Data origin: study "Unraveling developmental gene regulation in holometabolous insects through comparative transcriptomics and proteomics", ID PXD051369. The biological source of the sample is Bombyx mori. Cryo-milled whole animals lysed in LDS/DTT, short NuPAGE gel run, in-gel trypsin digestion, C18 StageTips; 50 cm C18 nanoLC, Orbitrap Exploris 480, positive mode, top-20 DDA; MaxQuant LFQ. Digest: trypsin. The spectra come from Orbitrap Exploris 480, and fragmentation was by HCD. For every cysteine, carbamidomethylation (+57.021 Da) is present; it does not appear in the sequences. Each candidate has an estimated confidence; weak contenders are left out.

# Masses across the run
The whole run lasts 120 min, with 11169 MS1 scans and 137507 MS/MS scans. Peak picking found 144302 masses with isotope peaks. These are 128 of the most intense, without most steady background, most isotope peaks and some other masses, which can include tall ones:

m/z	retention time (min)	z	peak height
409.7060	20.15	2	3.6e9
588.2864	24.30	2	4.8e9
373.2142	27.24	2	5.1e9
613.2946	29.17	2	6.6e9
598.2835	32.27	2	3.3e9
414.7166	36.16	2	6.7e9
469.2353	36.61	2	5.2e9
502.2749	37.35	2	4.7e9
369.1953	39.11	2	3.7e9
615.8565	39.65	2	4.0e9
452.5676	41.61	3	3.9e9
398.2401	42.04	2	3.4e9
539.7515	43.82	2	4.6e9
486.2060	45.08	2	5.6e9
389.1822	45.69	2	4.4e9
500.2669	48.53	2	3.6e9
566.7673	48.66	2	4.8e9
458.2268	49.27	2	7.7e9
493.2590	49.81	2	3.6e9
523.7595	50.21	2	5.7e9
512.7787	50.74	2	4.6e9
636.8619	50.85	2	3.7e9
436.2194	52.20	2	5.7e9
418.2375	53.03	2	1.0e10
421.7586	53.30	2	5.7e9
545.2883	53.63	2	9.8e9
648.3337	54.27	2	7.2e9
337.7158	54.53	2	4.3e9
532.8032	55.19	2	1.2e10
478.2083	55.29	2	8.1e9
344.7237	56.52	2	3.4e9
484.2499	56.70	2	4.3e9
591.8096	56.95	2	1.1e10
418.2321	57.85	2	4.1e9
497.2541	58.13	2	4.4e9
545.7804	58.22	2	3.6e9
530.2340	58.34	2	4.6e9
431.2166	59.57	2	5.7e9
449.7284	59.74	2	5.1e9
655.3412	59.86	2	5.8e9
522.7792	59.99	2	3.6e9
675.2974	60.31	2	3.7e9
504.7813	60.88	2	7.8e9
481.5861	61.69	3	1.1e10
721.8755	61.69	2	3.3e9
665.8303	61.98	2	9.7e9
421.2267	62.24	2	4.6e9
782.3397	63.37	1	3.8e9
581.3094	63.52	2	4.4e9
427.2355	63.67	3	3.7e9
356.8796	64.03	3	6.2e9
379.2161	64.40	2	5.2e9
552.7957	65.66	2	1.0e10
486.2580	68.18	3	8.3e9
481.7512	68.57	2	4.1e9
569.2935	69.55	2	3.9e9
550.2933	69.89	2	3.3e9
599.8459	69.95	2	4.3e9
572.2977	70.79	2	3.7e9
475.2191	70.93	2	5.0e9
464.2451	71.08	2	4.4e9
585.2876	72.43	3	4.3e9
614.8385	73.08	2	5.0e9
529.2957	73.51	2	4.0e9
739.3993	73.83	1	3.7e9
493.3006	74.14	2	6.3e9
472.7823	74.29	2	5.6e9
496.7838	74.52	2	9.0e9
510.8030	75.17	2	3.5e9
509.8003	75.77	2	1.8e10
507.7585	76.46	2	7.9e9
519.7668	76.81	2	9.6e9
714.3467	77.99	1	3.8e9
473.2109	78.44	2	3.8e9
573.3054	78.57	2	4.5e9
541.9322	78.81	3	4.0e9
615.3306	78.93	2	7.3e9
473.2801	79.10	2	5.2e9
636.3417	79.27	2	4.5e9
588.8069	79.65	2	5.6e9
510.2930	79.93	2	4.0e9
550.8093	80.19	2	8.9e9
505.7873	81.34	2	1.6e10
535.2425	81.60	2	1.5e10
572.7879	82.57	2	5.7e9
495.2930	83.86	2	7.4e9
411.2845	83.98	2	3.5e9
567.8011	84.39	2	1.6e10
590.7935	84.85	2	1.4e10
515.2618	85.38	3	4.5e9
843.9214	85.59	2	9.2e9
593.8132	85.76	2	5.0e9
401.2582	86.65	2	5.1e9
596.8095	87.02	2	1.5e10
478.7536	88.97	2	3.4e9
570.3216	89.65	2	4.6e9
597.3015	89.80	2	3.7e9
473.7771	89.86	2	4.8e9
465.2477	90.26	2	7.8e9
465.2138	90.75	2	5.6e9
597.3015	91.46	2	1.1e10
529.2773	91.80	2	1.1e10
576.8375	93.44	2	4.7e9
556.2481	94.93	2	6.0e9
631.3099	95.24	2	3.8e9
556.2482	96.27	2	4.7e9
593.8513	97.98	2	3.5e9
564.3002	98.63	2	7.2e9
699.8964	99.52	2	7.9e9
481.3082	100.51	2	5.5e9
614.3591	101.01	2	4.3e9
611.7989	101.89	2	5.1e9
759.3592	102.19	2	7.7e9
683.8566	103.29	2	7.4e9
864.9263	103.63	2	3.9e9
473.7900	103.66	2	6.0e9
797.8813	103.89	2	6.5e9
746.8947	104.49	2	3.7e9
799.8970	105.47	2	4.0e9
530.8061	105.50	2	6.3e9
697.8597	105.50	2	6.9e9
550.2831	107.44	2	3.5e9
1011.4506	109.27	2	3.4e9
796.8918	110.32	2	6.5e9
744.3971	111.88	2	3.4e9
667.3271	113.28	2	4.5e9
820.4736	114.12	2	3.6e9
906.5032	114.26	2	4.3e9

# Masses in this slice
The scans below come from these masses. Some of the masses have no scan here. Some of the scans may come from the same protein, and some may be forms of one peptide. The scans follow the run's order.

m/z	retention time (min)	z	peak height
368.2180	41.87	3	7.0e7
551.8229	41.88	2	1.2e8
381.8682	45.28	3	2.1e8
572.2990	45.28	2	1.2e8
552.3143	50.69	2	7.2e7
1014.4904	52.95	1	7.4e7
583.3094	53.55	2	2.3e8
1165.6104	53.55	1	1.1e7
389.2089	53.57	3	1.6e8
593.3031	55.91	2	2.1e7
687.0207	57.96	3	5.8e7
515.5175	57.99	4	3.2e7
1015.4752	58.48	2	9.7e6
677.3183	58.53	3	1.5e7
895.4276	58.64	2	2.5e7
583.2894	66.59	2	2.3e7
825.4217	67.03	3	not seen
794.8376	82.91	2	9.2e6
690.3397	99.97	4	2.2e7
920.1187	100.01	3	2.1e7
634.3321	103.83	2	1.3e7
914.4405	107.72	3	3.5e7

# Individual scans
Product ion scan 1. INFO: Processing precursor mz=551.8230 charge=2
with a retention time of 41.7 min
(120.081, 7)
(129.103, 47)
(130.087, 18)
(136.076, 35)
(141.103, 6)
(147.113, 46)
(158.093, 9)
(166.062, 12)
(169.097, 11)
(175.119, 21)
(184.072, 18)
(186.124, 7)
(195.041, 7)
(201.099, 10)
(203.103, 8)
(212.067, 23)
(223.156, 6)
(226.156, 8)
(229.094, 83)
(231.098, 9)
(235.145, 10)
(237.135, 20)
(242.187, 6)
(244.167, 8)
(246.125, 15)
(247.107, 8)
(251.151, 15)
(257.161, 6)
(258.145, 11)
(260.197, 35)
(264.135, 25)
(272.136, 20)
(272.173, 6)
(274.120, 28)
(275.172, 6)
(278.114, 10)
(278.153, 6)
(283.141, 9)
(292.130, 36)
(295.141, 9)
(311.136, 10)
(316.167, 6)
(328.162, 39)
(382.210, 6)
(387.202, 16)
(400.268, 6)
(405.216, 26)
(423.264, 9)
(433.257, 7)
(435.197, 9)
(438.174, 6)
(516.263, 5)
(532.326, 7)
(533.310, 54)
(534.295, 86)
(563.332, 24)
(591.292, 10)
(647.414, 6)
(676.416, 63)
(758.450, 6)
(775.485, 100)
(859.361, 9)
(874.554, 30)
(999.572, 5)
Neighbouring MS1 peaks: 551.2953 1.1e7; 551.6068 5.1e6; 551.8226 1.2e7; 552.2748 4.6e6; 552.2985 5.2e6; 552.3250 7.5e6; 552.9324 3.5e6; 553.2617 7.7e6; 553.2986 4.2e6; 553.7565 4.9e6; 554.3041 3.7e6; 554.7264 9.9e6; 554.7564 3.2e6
Plausible peptides:
* NNVVLYRPK [99%]
Protein: Protein disulfide-isomerase (erp57, Q587N3)
Identified fragments:
147.11: y1 +K
244.17: y2 +P
400.27: y3 +R
563.33: y4 +Y
676.42: y5 +L
775.49: y6 +V
874.55: y7 +V
229.09: b2 +NN
328.16: b3 +V
129.10: y1-H2O
130.09: y1-NH3
226.16: y2-H2O
212.07: b2-NH3
311.14: b3-NH3
201.10: a2
433.26: int. LYR
532.33: int. VLYR
136.08: Y immonium

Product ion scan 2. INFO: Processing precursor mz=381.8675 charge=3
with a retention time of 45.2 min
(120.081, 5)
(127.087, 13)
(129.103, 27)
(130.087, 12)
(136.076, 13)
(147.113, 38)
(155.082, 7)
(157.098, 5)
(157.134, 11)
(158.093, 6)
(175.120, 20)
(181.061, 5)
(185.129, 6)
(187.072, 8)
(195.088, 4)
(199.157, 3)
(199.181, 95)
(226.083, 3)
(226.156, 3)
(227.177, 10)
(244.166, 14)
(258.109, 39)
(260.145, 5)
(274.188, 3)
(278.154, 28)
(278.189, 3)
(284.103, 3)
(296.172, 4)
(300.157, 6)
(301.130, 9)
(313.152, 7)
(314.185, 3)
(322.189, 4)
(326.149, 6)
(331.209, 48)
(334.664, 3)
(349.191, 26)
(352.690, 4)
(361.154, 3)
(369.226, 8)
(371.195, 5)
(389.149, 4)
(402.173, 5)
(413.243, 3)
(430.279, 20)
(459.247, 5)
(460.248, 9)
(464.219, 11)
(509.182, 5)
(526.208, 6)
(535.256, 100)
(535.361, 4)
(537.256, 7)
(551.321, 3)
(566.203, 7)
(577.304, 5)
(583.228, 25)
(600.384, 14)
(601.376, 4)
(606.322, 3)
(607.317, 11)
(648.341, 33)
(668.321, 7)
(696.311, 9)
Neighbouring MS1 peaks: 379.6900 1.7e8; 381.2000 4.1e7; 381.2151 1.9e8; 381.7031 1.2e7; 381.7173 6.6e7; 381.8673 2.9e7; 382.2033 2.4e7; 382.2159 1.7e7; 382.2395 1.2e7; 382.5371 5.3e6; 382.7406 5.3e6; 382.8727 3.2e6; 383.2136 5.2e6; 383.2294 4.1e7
Plausible peptides:
* ENYHGLVGVR [99%]
Protein: Protein disulfide-isomerase (erp57, Q587N3)
Identified fragments:
175.12: y1 +R
274.19: y2 +V
331.21: y3 +G
430.28: y4 +V
600.38: y6 +GL
369.23: y7++ +H
158.09: y1-NH3
314.19: y3-NH3
226.08: b2-H2O
389.15: b3-H2O
526.21: b4-H2O
583.23: b5-H2O
696.31: b6-H2O
136.08: Y immonium

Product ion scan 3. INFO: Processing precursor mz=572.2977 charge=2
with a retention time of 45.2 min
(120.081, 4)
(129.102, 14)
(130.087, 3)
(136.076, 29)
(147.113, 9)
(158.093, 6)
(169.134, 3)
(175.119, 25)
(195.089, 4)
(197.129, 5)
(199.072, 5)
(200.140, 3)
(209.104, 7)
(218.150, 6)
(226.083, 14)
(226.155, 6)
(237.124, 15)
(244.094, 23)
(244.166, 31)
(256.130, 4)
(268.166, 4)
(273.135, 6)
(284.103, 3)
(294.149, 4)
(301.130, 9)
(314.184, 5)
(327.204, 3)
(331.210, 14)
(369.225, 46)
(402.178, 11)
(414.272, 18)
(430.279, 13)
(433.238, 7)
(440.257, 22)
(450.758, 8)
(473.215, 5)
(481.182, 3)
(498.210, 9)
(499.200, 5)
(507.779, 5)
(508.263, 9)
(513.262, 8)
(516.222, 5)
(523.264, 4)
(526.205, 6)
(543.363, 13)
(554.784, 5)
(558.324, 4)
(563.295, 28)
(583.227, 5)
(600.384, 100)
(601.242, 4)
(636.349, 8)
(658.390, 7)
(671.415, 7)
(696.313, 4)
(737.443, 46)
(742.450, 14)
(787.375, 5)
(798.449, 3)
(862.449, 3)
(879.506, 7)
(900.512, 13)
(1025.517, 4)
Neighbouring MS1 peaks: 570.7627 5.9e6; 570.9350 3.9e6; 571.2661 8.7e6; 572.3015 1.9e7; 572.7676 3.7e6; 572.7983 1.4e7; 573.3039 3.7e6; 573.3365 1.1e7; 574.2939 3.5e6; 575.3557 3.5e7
The same neutral mass as scan 2, in a different charge state and at about the same time. Shared peaks include that scan's y1, y3, y4, y6 and y7++.
Plausible peptides:
* ENYHGLVGVR [99%]
Protein: Protein disulfide-isomerase (erp57, Q587N3)
Identified fragments:
175.12: y1 +R
331.21: y3 +GV
430.28: y4 +V
543.36: y5 +L
600.38: y6 +G
737.44: y7 +H
369.23: y7++
900.51: y8 +Y
450.76: y8++
507.78: y9++ +N
244.09: b2 +EN
601.24: b5 +YHG
158.09: y1-NH3
314.18: y3-NH3
226.08: b2-H2O
526.21: b4-H2O
583.23: b5-H2O
696.31: b6-H2O
563.30: p-H2O++
195.09: int. HG
273.14: int. YH-CO
301.13: int. YH
327.20: int. GLVG
136.08: Y immonium

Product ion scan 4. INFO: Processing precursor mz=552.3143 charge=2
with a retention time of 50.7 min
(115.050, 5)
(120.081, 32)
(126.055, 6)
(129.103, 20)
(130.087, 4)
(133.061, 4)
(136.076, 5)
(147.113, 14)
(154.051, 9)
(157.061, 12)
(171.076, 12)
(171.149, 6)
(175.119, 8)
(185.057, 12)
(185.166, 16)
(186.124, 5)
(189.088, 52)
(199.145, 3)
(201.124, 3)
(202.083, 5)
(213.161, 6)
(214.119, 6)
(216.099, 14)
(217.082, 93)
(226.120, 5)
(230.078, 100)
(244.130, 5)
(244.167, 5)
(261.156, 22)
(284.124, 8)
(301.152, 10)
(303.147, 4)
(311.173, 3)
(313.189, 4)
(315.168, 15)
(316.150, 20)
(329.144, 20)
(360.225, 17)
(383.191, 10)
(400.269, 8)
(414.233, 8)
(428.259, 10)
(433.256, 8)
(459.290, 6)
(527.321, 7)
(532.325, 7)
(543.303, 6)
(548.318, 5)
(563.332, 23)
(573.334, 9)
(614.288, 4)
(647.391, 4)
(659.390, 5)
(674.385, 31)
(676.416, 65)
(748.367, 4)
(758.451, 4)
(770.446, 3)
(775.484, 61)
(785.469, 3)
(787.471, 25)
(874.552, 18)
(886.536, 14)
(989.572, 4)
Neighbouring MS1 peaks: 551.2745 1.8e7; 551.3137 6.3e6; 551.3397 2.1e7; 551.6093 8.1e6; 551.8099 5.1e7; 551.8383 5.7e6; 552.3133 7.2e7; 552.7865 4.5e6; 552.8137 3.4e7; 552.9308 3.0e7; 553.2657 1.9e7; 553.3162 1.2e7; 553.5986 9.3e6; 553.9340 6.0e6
Relative to scan 1, the neutral mass is about 0.98 Da heavier. Shared peaks include that scan's y1, y2, y3, y4, y5, y6 and y7. Shifted by that mass: that scan's b2 to 230.08, b3 to 329.14.
Plausible peptides:
* NN(+0.98)VVLYRPK [90%]
* N(+0.98)NVVLYRPK [10%]
Same sequence; the site is what is uncertain.
Protein: Protein disulfide-isomerase (erp57, Q587N3)
Identified fragments, taking the likeliest candidate:
147.11: y1 +K
244.17: y2 +P
400.27: y3 +R
563.33: y4 +Y
676.42: y5 +L
775.48: y6 +V
874.55: y7 +V
989.57: y8 +N(+0.98)
230.08: b2 +NN(+0.98)
329.14: b3 +V
129.10: y1-H2O
130.09: y1-NH3
659.39: y5-NH3
758.45: y6-NH3
202.08: a2
301.15: a3
433.26: int. LYR
532.33: int. VLYR
136.08: Y immonium

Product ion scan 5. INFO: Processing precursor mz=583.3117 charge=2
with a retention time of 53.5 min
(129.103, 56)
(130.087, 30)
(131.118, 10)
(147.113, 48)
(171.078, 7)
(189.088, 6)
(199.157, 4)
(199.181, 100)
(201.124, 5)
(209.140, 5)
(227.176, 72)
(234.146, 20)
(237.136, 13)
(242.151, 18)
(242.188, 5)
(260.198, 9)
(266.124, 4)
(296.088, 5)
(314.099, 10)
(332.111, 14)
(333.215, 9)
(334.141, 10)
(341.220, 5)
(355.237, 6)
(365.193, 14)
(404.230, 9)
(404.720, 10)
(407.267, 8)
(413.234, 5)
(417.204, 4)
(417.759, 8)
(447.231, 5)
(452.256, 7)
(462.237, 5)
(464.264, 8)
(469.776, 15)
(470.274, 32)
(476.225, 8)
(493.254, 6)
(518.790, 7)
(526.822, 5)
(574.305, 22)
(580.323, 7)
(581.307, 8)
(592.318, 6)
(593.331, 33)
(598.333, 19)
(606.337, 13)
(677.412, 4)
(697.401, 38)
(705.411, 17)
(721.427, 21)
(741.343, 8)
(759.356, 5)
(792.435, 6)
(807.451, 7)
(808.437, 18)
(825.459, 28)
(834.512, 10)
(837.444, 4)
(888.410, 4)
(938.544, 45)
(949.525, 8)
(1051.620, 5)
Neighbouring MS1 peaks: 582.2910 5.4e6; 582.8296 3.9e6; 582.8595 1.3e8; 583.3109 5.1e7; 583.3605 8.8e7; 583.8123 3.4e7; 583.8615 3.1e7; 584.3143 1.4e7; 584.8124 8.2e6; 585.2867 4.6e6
Plausible peptides:
* ESDLKGEFLK [99%]
Protein: Protein disulfide-isomerase (erp57, Q587N3)
Identified fragments:
147.11: y1 +K
260.20: y2 +L
407.27: y3 +F
593.33: y5 +GE
721.43: y6 +K
834.51: y7 +L
417.76: y7++
518.79: y9++ +SD
332.11: b3 +ESD
759.36: b7
129.10: y1-H2O
130.09: y1-NH3
242.19: y2-H2O
314.10: b3-H2O
741.34: b7-H2O
888.41: b8-H2O
189.09: a2
574.31: p-H2O++
334.14: int. GEF
462.24: int. KGEF
Probable second peptide in the scan: LILQVQHVSK/2 at m/z 582.86, with b2 227.18, y2 234.15, y3 333.22, y4 470.27, y5 598.33, y6 697.40, y7 825.46, y8 938.54

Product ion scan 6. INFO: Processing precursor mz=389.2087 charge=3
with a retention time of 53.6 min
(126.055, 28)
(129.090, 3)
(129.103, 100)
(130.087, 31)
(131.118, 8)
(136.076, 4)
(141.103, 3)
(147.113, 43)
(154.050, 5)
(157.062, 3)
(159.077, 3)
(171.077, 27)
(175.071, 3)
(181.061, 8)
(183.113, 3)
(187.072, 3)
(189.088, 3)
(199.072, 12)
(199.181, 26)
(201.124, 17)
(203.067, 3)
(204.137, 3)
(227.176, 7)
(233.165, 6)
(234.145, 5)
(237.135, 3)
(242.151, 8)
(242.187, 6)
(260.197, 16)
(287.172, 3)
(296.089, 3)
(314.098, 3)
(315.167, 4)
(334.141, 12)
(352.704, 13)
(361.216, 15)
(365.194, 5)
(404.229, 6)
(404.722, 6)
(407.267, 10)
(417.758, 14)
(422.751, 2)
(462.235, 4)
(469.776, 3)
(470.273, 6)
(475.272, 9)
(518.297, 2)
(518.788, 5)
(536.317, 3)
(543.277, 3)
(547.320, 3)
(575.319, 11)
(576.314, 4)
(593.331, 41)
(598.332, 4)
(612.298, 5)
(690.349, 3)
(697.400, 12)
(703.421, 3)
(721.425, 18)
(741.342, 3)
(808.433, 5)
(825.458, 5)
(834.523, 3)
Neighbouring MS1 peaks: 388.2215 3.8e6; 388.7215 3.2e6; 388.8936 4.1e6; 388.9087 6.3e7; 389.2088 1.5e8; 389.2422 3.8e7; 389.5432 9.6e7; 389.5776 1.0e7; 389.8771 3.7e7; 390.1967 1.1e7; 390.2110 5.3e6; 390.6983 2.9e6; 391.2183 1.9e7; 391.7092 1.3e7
Same neutral mass as scan 5, in a different charge state and at about the same time. Recurring here: that scan's y1, y2, y3, y5, y6, y7++ and y9++.
Plausible peptides:
* ESDLKGEFLK [99%]
Protein: Protein disulfide-isomerase (erp57, Q587N3)
Identified fragments:
147.11: y1 +K
260.20: y2 +L
407.27: y3 +F
204.14: y3++
593.33: y5 +GE
721.43: y6 +K
361.22: y6++
417.76: y7++ +L
475.27: y8++ +D
518.79: y9++ +S
129.10: y1-H2O
130.09: y1-NH3
242.19: y2-H2O
518.30: y4-H2O
575.32: y5-H2O
703.42: y6-H2O
352.70: y6-NH3++
199.07: b2-H2O
314.10: b3-H2O
612.30: b6-H2O
741.34: b7-H2O
189.09: a2
159.08: int. GE-CO
175.07: int. SD-CO
187.07: int. GE
203.07: int. SD
315.17: int. KGE
334.14: int. GEF
462.24: int. KGEF
Probable second peptide in the scan: LILQVQHVSK/3 at m/z 388.91, with b2 227.18, y2 234.15, y4 470.27, y5 598.33, y6 697.40, y7 825.46

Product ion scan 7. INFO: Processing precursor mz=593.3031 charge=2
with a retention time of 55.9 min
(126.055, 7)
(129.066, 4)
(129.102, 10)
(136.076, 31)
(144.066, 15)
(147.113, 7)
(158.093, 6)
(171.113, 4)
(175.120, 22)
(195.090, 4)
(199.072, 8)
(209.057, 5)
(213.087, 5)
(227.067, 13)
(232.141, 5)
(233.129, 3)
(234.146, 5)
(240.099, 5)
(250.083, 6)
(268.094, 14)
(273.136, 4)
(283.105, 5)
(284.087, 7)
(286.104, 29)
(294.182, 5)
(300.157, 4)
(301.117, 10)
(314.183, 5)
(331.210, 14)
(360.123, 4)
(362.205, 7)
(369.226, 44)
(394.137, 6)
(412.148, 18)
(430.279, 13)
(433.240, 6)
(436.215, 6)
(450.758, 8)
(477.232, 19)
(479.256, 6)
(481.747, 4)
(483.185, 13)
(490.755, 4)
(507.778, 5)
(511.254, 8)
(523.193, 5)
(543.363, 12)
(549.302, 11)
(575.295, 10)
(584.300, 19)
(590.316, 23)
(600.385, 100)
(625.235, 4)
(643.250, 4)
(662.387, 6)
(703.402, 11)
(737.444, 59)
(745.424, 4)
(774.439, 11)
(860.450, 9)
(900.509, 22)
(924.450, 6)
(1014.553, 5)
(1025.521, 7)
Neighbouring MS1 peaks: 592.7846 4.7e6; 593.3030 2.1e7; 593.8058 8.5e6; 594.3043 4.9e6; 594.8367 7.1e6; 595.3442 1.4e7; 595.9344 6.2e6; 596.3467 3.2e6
Compared with scan 3, this peptide measures about 42.01 Da heavier. Recurring here: scan 3's y4, y5, y6, y7, y7++, y8, y8++ and y9++. Moved by the same mass: that scan's b2 to 286.10, b5 to 643.25.
Plausible peptides:
* (+42.01)-ENYHGLVGVR [90%]
Protein: Protein disulfide-isomerase (erp57, Q587N3)
Identified fragments:
175.12: y1 +R
331.21: y3 +GV
430.28: y4 +V
543.36: y5 +L
600.39: y6 +G
737.44: y7 +H
369.23: y7++
900.51: y8 +Y
450.76: y8++
1014.55: y9 +N
507.78: y9++
286.10: b2 +(+42.01)-EN
643.25: b5 +YHG
158.09: y1-NH3
314.18: y3-NH3
268.09: b2-H2O
625.24: b5-H2O
144.07: a1
584.30: p-H2O++
171.11: int. GL
195.09: int. HG
136.08: Y immonium

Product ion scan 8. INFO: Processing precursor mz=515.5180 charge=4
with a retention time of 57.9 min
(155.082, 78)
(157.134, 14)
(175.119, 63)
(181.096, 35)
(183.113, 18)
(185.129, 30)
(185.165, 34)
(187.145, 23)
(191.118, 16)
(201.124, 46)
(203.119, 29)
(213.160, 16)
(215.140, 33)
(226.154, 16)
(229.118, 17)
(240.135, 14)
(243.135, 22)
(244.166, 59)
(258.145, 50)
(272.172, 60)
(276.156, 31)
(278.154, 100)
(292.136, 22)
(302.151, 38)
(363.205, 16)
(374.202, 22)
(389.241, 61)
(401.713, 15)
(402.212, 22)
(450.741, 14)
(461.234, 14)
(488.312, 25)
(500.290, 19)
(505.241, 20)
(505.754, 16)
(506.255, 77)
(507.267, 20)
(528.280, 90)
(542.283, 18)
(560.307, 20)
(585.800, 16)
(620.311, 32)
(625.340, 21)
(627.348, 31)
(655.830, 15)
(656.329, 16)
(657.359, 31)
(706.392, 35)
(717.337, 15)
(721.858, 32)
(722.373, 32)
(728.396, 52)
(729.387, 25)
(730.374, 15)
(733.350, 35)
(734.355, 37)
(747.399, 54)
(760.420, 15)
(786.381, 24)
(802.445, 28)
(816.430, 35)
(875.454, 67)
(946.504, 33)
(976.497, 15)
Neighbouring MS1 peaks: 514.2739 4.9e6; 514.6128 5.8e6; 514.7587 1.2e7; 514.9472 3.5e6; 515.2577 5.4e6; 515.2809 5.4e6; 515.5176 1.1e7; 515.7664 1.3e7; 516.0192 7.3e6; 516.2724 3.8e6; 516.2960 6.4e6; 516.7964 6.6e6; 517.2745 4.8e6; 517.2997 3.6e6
Plausible peptides:
* LREEVTFAHSSANEVLEK [99%]
Protein: Protein disulfide-isomerase (erp57, Q587N3)
Identified fragments:
276.16: y2 +EK
389.24: y3 +L
488.31: y4 +V
976.50: y9
528.28: b4
627.35: b5 +V
728.40: b6 +T
946.50: b8 +FA
542.28: b9++ +H
585.80: b10++ +S
721.86: b13++ +SAN
786.38: b14++ +E
258.15: y2-H2O
191.12: b3-H2O++
620.31: b11-H2O++
655.83: b12-H2O++
656.33: b12-NH3++

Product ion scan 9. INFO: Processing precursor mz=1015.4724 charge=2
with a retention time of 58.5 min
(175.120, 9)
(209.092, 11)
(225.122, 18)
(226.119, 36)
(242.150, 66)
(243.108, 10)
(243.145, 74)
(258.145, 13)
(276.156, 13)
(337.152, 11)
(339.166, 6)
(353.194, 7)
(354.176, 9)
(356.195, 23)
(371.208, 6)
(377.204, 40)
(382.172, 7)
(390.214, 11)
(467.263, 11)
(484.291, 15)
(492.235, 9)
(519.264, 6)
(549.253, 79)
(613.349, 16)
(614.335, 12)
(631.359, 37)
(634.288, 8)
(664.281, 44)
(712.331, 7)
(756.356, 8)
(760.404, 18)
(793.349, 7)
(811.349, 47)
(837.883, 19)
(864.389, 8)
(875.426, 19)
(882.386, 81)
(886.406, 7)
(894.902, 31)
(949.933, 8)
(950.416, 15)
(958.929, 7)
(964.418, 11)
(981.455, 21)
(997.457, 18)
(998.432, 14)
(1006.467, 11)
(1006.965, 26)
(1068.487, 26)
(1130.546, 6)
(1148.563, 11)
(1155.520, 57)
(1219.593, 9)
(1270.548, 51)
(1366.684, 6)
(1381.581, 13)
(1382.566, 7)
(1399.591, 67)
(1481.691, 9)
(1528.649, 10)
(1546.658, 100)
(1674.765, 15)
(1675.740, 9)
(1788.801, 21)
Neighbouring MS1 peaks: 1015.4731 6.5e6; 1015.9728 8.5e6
Plausible peptides:
* LQNKFEDSSVAFDGDTEK [99%]
Protein: Protein disulfide-isomerase (erp57, Q587N3)
Identified fragments:
276.16: y2 +EK
377.20: y3 +T
492.24: y4 +D
549.25: y5 +G
664.28: y6 +D
811.35: y7 +F
882.39: y8 +A
981.46: y9 +V
1068.49: y10 +S
1155.52: y11 +S
1270.55: y12 +D
1399.59: y13 +E
1546.66: y14 +F
1674.77: y15 +K
837.88: y15++
1788.80: y16 +N
894.90: y16++
958.93: y17++ +Q
242.15: b2 +LQ
356.20: b3 +N
484.29: b4 +K
631.36: b5 +F
760.40: b6 +E
875.43: b7 +D
1148.56: b10 +SSV
1219.59: b11 +A
1481.69: b13 +FD
258.15: y2-H2O
1381.58: y13-H2O
1382.57: y13-NH3
1528.65: y14-H2O
949.93: y17-H2O++
950.42: y17-NH3++
225.12: b2-NH3
339.17: b3-NH3
467.26: b4-NH3
613.35: b5-H2O
614.34: b5-NH3
1130.55: b10-H2O
1006.47: p-H2O++
1006.97: p-NH3++
243.11: int. QN
243.15: int. NK
371.21: int. QNK
390.21: int. NKF

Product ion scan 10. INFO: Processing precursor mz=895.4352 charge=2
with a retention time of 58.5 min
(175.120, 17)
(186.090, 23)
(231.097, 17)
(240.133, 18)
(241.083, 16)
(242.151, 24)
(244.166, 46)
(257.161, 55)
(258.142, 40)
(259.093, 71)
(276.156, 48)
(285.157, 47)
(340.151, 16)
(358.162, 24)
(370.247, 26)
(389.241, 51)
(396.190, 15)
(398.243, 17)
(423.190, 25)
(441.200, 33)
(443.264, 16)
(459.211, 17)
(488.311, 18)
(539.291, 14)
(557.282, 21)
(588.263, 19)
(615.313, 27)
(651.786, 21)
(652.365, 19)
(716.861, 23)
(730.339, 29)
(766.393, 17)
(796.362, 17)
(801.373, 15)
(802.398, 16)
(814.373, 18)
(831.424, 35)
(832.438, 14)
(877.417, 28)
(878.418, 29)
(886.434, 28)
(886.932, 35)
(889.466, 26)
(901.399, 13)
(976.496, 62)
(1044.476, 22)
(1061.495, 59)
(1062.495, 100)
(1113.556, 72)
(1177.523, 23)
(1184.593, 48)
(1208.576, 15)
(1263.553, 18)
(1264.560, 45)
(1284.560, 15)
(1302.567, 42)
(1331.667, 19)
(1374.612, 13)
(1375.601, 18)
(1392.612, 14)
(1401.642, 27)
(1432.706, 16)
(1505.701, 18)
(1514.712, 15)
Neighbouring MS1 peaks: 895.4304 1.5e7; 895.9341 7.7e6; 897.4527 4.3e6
Compared with scan 8, the neutral mass is about 269.19 Da lighter. Recurring here: scan 8's y2, y3, y4 and y9. Shifted by that mass, divided by the ion's charge: that scan's b4 to 259.09 (b2 here), b5 to 358.16 (b3 here), b6 to 459.21 (b4 here), b14++ to 651.79 (b12++ here).
Plausible peptides:
* EEVTFAHSSANEVLEK [99%]
Protein: Protein disulfide-isomerase (erp57, Q587N3)
Identified fragments:
276.16: y2 +EK
389.24: y3 +L
488.31: y4 +V
889.47: y8
976.50: y9 +S
1113.56: y10 +H
557.28: y10++
1184.59: y11 +A
1331.67: y12 +F
1432.71: y13 +T
716.86: y13++
766.39: y14++ +V
259.09: b2 +EE
358.16: b3 +V
459.21: b4 +T
814.37: b7 +FAH
901.40: b8 +S
1302.57: b12
651.79: b12++
1401.64: b13 +V
1514.71: b14 +L
258.14: y2-H2O
241.08: b2-H2O
340.15: b3-H2O
441.20: b4-H2O
588.26: b5-H2O
796.36: b7-H2O
1284.56: b12-H2O
231.10: a2
886.43: p-H2O++
886.93: p-NH3++
186.09: int. AN

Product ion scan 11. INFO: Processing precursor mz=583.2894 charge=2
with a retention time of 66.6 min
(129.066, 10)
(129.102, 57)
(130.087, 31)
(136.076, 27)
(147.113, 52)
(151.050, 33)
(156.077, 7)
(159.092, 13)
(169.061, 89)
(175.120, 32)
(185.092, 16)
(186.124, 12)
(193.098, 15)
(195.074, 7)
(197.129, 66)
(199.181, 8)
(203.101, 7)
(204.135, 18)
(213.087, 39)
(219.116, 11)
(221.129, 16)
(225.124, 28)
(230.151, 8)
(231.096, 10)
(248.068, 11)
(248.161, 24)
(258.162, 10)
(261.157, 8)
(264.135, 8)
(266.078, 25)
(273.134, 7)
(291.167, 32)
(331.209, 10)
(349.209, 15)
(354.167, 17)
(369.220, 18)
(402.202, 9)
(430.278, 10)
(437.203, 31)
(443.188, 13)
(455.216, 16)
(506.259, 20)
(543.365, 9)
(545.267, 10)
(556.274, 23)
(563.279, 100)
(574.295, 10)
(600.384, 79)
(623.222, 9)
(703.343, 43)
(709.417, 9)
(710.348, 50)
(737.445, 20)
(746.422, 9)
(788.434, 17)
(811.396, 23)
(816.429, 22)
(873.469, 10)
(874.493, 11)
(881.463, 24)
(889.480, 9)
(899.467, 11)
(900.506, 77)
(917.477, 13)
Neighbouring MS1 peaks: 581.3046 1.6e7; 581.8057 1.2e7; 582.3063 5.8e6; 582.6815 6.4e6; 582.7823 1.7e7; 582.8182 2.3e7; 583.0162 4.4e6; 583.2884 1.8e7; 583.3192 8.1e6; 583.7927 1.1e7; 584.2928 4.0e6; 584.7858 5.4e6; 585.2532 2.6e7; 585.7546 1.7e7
Against scan 3, this peptide measures about 21.98 Da heavier. The peaks in common include that scan's y1, y3, y4, y5, y6, y7, y7++ and y8. Shifted by that mass: that scan's b2 to 266.08, b5 to 623.22.
Plausible peptides:
* ENYHGLVGVR with a sodium ion in place of a proton (+21.982 Da); the site is not settled [90%]
Protein: Protein disulfide-isomerase (erp57, Q587N3)
Identified fragments:
175.12: y1 +R
331.21: y3 +GV
430.28: y4 +V
543.37: y5 +L
600.38: y6 +G
737.45: y7 +H
369.22: y7++
900.51: y8 +Y
266.08: b2 +E(+21.98)N
623.22: b5 +YHG
248.07: b2-H2O
136.08: Y immonium

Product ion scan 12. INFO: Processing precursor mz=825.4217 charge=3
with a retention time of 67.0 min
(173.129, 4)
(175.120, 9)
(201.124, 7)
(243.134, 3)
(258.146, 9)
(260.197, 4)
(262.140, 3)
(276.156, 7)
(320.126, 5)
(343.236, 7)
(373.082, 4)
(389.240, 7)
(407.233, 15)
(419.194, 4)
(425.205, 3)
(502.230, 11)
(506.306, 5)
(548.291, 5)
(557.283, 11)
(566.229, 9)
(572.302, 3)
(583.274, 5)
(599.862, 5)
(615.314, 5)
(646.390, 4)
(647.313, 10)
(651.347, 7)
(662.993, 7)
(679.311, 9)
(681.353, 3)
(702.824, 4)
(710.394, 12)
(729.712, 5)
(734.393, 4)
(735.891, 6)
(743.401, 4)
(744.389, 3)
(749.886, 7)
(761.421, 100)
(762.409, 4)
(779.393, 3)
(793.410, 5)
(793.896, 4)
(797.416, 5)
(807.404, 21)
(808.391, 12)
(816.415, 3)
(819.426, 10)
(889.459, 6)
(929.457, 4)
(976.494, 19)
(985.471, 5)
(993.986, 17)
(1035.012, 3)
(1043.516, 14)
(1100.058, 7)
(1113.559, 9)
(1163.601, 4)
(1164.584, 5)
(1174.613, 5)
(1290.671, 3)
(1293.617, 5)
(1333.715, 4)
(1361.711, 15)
Relative to scan 8, this peptide measures about 415.20 Da heavier. Shared peaks include that scan's y2, y3 and y9. Shifted by that mass, divided by the ion's charge: that scan's b8 to 1361.71 (b12 here), b9++ to 749.89 (b13++ here), b10++ to 793.41 (b14++ here), b13++ to 929.46 (b17++ here), b14++ to 993.99 (b18++ here).
Plausible peptides:
* TADKLREEVTFAHSSANEVLEK [90%]
Protein: Protein disulfide-isomerase (erp57, Q587N3)
Identified fragments:
276.16: y2 +EK
389.24: y3 +L
889.46: y8
976.49: y9 +S
1113.56: y10 +H
557.28: y10++
572.30: b10++
1290.67: b11 +F
1361.71: b12 +A
681.35: b12++
749.89: b13++ +H
793.41: b14++ +S
929.46: b17++ +SAN
993.99: b18++ +E
1043.52: b19++ +V
1100.06: b20++ +L
1164.58: b21++ +E
258.15: y2-H2O
797.42: b7-NH3
985.47: b18-NH3++
1035.01: b19-NH3++
1333.72: a12
819.43: p-H2O+++

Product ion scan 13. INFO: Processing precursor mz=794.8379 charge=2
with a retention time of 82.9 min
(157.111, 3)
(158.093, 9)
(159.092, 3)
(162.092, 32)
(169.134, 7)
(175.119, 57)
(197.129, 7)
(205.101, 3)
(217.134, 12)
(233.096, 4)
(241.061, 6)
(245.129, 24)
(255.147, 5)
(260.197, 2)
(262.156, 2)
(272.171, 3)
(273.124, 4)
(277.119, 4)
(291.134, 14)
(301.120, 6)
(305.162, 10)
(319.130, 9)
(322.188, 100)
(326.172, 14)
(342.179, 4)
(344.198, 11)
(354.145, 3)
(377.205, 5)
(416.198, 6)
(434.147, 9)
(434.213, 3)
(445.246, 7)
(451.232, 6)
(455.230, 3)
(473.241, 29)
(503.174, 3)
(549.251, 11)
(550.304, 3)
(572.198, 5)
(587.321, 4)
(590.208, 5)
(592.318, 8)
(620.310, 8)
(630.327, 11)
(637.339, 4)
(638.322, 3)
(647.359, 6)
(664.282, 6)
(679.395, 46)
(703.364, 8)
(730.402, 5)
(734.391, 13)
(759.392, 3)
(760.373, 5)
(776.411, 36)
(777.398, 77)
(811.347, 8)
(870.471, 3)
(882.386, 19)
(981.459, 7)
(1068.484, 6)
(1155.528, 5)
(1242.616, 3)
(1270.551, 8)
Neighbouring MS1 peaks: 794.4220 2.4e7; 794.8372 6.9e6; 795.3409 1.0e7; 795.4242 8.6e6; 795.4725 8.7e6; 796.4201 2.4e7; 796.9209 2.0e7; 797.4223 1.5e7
Relative to scan 9, the neutral mass is about 441.27 Da lighter. The peaks in common include scan 9's y5, y6, y7, y8, y9, y10, y11 and y12. Moved by the same mass: that scan's b6 to 319.13 (b2 here).
Plausible peptides:
* (+42.01)-FEDSSVAFDGDTEK [85%]
* none of these [15%]
Protein: Protein disulfide-isomerase (erp57, Q587N3)
Identified fragments:
377.21: y3 +TEK
549.25: y5 +GD
664.28: y6 +D
811.35: y7 +F
882.39: y8 +A
981.46: y9 +V
1068.48: y10 +S
1155.53: y11 +S
1270.55: y12 +D
319.13: b2 +(+42.01)-FE
301.12: b2-H2O
503.17: b4-H2O
590.21: b5-H2O
162.09: a1
291.13: a2

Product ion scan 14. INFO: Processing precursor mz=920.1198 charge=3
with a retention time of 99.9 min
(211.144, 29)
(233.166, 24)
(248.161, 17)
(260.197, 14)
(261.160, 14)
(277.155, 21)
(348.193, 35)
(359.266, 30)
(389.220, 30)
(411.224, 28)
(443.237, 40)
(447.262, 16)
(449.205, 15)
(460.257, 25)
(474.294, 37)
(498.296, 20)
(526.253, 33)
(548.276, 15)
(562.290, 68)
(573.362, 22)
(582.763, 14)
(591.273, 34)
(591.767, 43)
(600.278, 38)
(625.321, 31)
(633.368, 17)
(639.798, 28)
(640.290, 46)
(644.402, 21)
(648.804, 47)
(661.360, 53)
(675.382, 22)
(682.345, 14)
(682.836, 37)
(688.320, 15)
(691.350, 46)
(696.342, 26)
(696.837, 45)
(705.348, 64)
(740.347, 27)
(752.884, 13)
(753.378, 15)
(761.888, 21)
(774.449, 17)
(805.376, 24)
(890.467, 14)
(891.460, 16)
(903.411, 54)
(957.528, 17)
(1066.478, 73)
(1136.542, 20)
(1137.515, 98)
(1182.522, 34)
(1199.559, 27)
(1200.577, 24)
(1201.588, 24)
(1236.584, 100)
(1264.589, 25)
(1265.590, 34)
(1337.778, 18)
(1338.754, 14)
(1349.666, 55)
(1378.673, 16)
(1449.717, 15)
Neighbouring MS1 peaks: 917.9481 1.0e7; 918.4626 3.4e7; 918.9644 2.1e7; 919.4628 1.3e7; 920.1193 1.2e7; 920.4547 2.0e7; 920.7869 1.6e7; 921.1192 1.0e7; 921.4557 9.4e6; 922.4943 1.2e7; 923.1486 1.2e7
Plausible peptides:
* QKDNIHDFSNPLIVAYYDVDYTK [99%]
Protein: Protein disulfide-isomerase (erp57, Q587N3)
Identified fragments:
248.16: y2 +TK
411.22: y3 +Y
526.25: y4 +D
625.32: y5 +V
740.35: y6 +D
903.41: y7 +Y
1066.48: y8 +Y
1137.52: y9 +A
1236.58: y10 +V
1349.67: y11 +I
1199.56: b10
600.28: b10++
648.80: b11++ +P
705.35: b12++ +L
761.89: b13++ +I
1182.52: b10-NH3
591.27: b10-H2O++
591.77: b10-NH3++
639.80: b11-H2O++
640.29: b11-NH3++
696.34: b12-H2O++
696.84: b12-NH3++
752.88: b13-H2O++
753.38: b13-NH3++
211.14: int. PL
447.26: int. IVAY

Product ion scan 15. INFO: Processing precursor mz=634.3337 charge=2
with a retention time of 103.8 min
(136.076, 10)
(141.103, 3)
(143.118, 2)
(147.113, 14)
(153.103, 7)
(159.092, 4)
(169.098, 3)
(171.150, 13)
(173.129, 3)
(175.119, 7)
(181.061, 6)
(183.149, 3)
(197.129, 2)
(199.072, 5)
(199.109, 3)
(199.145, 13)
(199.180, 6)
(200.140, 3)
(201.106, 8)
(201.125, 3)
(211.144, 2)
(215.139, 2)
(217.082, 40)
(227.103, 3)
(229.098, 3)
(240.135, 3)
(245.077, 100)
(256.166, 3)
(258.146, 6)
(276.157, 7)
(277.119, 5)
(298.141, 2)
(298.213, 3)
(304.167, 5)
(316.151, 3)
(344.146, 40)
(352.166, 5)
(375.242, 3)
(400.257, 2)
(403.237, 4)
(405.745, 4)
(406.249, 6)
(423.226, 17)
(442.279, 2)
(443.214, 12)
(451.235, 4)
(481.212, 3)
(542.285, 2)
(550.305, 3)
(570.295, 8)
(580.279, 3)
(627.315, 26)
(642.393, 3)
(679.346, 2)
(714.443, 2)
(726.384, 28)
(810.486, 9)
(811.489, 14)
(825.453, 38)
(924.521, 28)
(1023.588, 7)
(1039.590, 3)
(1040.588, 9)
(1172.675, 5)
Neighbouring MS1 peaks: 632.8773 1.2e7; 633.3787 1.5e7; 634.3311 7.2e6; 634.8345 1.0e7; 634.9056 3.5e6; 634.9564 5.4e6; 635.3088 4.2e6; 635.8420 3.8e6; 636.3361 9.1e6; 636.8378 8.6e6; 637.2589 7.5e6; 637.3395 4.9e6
Plausible peptides:
* DEVVVVGFFEK [99%]
Protein: Protein disulfide-isomerase (erp57, Q587N3)
Identified fragments:
147.11: y1 +K
276.16: y2 +E
423.23: y3 +F
570.30: y4 +F
627.32: y5 +G
726.38: y6 +V
825.45: y7 +V
924.52: y8 +V
1023.59: y9 +V
245.08: b2 +DE
344.15: b3 +V
443.21: b4 +V
542.29: b5 +V
258.15: y2-H2O
217.08: a2
316.15: a3
171.15: int. VV-CO
199.15: int. VV
256.17: int. VVG
277.12: int. FE
298.21: int. VVV
304.17: int. VGF
352.17: int. GFF
403.24: int. VVGF
451.24: int. VGFF
481.21: int. GFFE

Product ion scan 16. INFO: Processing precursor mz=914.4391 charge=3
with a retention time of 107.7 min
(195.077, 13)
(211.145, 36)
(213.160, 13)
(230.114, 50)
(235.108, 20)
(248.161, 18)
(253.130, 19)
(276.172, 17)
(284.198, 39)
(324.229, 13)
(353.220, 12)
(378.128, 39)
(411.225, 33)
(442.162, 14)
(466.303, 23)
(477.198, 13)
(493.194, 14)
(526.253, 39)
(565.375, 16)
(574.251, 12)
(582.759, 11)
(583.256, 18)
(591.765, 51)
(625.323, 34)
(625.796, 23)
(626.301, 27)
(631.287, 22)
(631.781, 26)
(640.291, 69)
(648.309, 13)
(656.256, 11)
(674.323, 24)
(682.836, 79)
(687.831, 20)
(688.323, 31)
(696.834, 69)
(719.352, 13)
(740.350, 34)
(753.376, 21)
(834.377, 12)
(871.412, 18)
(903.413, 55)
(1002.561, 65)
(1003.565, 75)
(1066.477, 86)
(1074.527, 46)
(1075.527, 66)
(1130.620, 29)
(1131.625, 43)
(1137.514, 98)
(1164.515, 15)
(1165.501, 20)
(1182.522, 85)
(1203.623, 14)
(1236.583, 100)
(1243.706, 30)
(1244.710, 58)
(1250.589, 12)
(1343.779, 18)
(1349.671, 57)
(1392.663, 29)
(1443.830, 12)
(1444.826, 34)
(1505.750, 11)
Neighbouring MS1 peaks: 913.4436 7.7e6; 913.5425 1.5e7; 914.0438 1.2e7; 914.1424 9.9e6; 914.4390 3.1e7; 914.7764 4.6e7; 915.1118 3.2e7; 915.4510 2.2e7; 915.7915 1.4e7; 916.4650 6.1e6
Compared with scan 14, this peptide measures about 17.04 Da lighter. Recurring here: scan 14's y4, y5, y6, y7, y8, y9, y10 and y11. Shifted by that mass, divided by the ion's charge: that scan's b10 to 1182.52, b10++ to 591.77, b11++ to 640.29, b12++ to 696.83, b13++ to 753.38.
Plausible peptides:
* (-17.03)-QKDNIHDFSNPLIVAYYDVDYTK [99%]
Protein: Protein disulfide-isomerase (erp57, Q587N3)
Identified fragments:
248.16: y2 +TK
411.23: y3 +Y
526.25: y4 +D
625.32: y5 +V
740.35: y6 +D
903.41: y7 +Y
1066.48: y8 +Y
1137.51: y9 +A
1236.58: y10 +V
1349.67: y11 +I
235.11: b4++
719.35: b6 +IH
834.38: b7 +D
1182.52: b10 +FSN
591.77: b10++
640.29: b11++ +P
1392.66: b12 +L
696.83: b12++
1505.75: b13 +I
753.38: b13++
1164.52: b10-H2O
1165.50: b10-NH3
582.76: b10-H2O++
583.26: b10-NH3++
631.29: b11-H2O++
631.78: b11-NH3++
687.83: b12-H2O++
688.32: b12-NH3++
211.15: int. PL
213.16: int. IV
324.23: int. PLI
442.16: int. YYD
493.19: int. YDVD
Probable second peptide in the scan: GLLVTVIQPITSQTISR/2 at m/z 913.54, with b3 284.20, y9 1002.56, y10 1130.62, y11 1243.71, y13 1443.83

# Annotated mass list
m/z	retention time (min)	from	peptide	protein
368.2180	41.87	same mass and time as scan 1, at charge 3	NNVVLYRPK	erp57
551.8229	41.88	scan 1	NNVVLYRPK	erp57
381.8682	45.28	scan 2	ENYHGLVGVR	erp57
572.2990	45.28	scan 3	ENYHGLVGVR	erp57
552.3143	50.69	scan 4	NN(+0.98)VVLYRPK (site uncertain)	erp57
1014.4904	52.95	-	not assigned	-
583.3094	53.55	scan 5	ESDLKGEFLK	erp57
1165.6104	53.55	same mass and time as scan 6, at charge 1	ESDLKGEFLK	erp57
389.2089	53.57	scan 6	ESDLKGEFLK	erp57
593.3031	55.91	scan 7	(+42.01)-ENYHGLVGVR	erp57
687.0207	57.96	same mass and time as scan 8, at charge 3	LREEVTFAHSSANEVLEK	erp57
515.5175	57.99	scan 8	LREEVTFAHSSANEVLEK	erp57
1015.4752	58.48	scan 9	LQNKFEDSSVAFDGDTEK	erp57
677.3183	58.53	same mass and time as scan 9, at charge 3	LQNKFEDSSVAFDGDTEK	erp57
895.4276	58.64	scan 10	EEVTFAHSSANEVLEK	erp57
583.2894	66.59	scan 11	ENYHGLVGVR + a sodium ion in place of a proton (+21.982 Da) (site open)	erp57
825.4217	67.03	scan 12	TADKLREEVTFAHSSANEVLEK	erp57
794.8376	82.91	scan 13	(+42.01)-FEDSSVAFDGDTEK	erp57
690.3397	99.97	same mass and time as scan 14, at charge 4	QKDNIHDFSNPLIVAYYDVDYTK	erp57
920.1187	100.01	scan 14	QKDNIHDFSNPLIVAYYDVDYTK	erp57
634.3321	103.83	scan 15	DEVVVVGFFEK	erp57
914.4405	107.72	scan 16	(-17.03)-QKDNIHDFSNPLIVAYYDVDYTK	erp57

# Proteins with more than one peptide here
- Scans 1, 2, 3, 4, 5, 6, 7, 8, 9, 10, 11, 12, 13, 14, 15 and 16: 10 peptides of Protein disulfide-isomerase (erp57, Q587N3). These scans cover residues 150-192, 197-205, 207-224 and 233-265 of its 491 residues.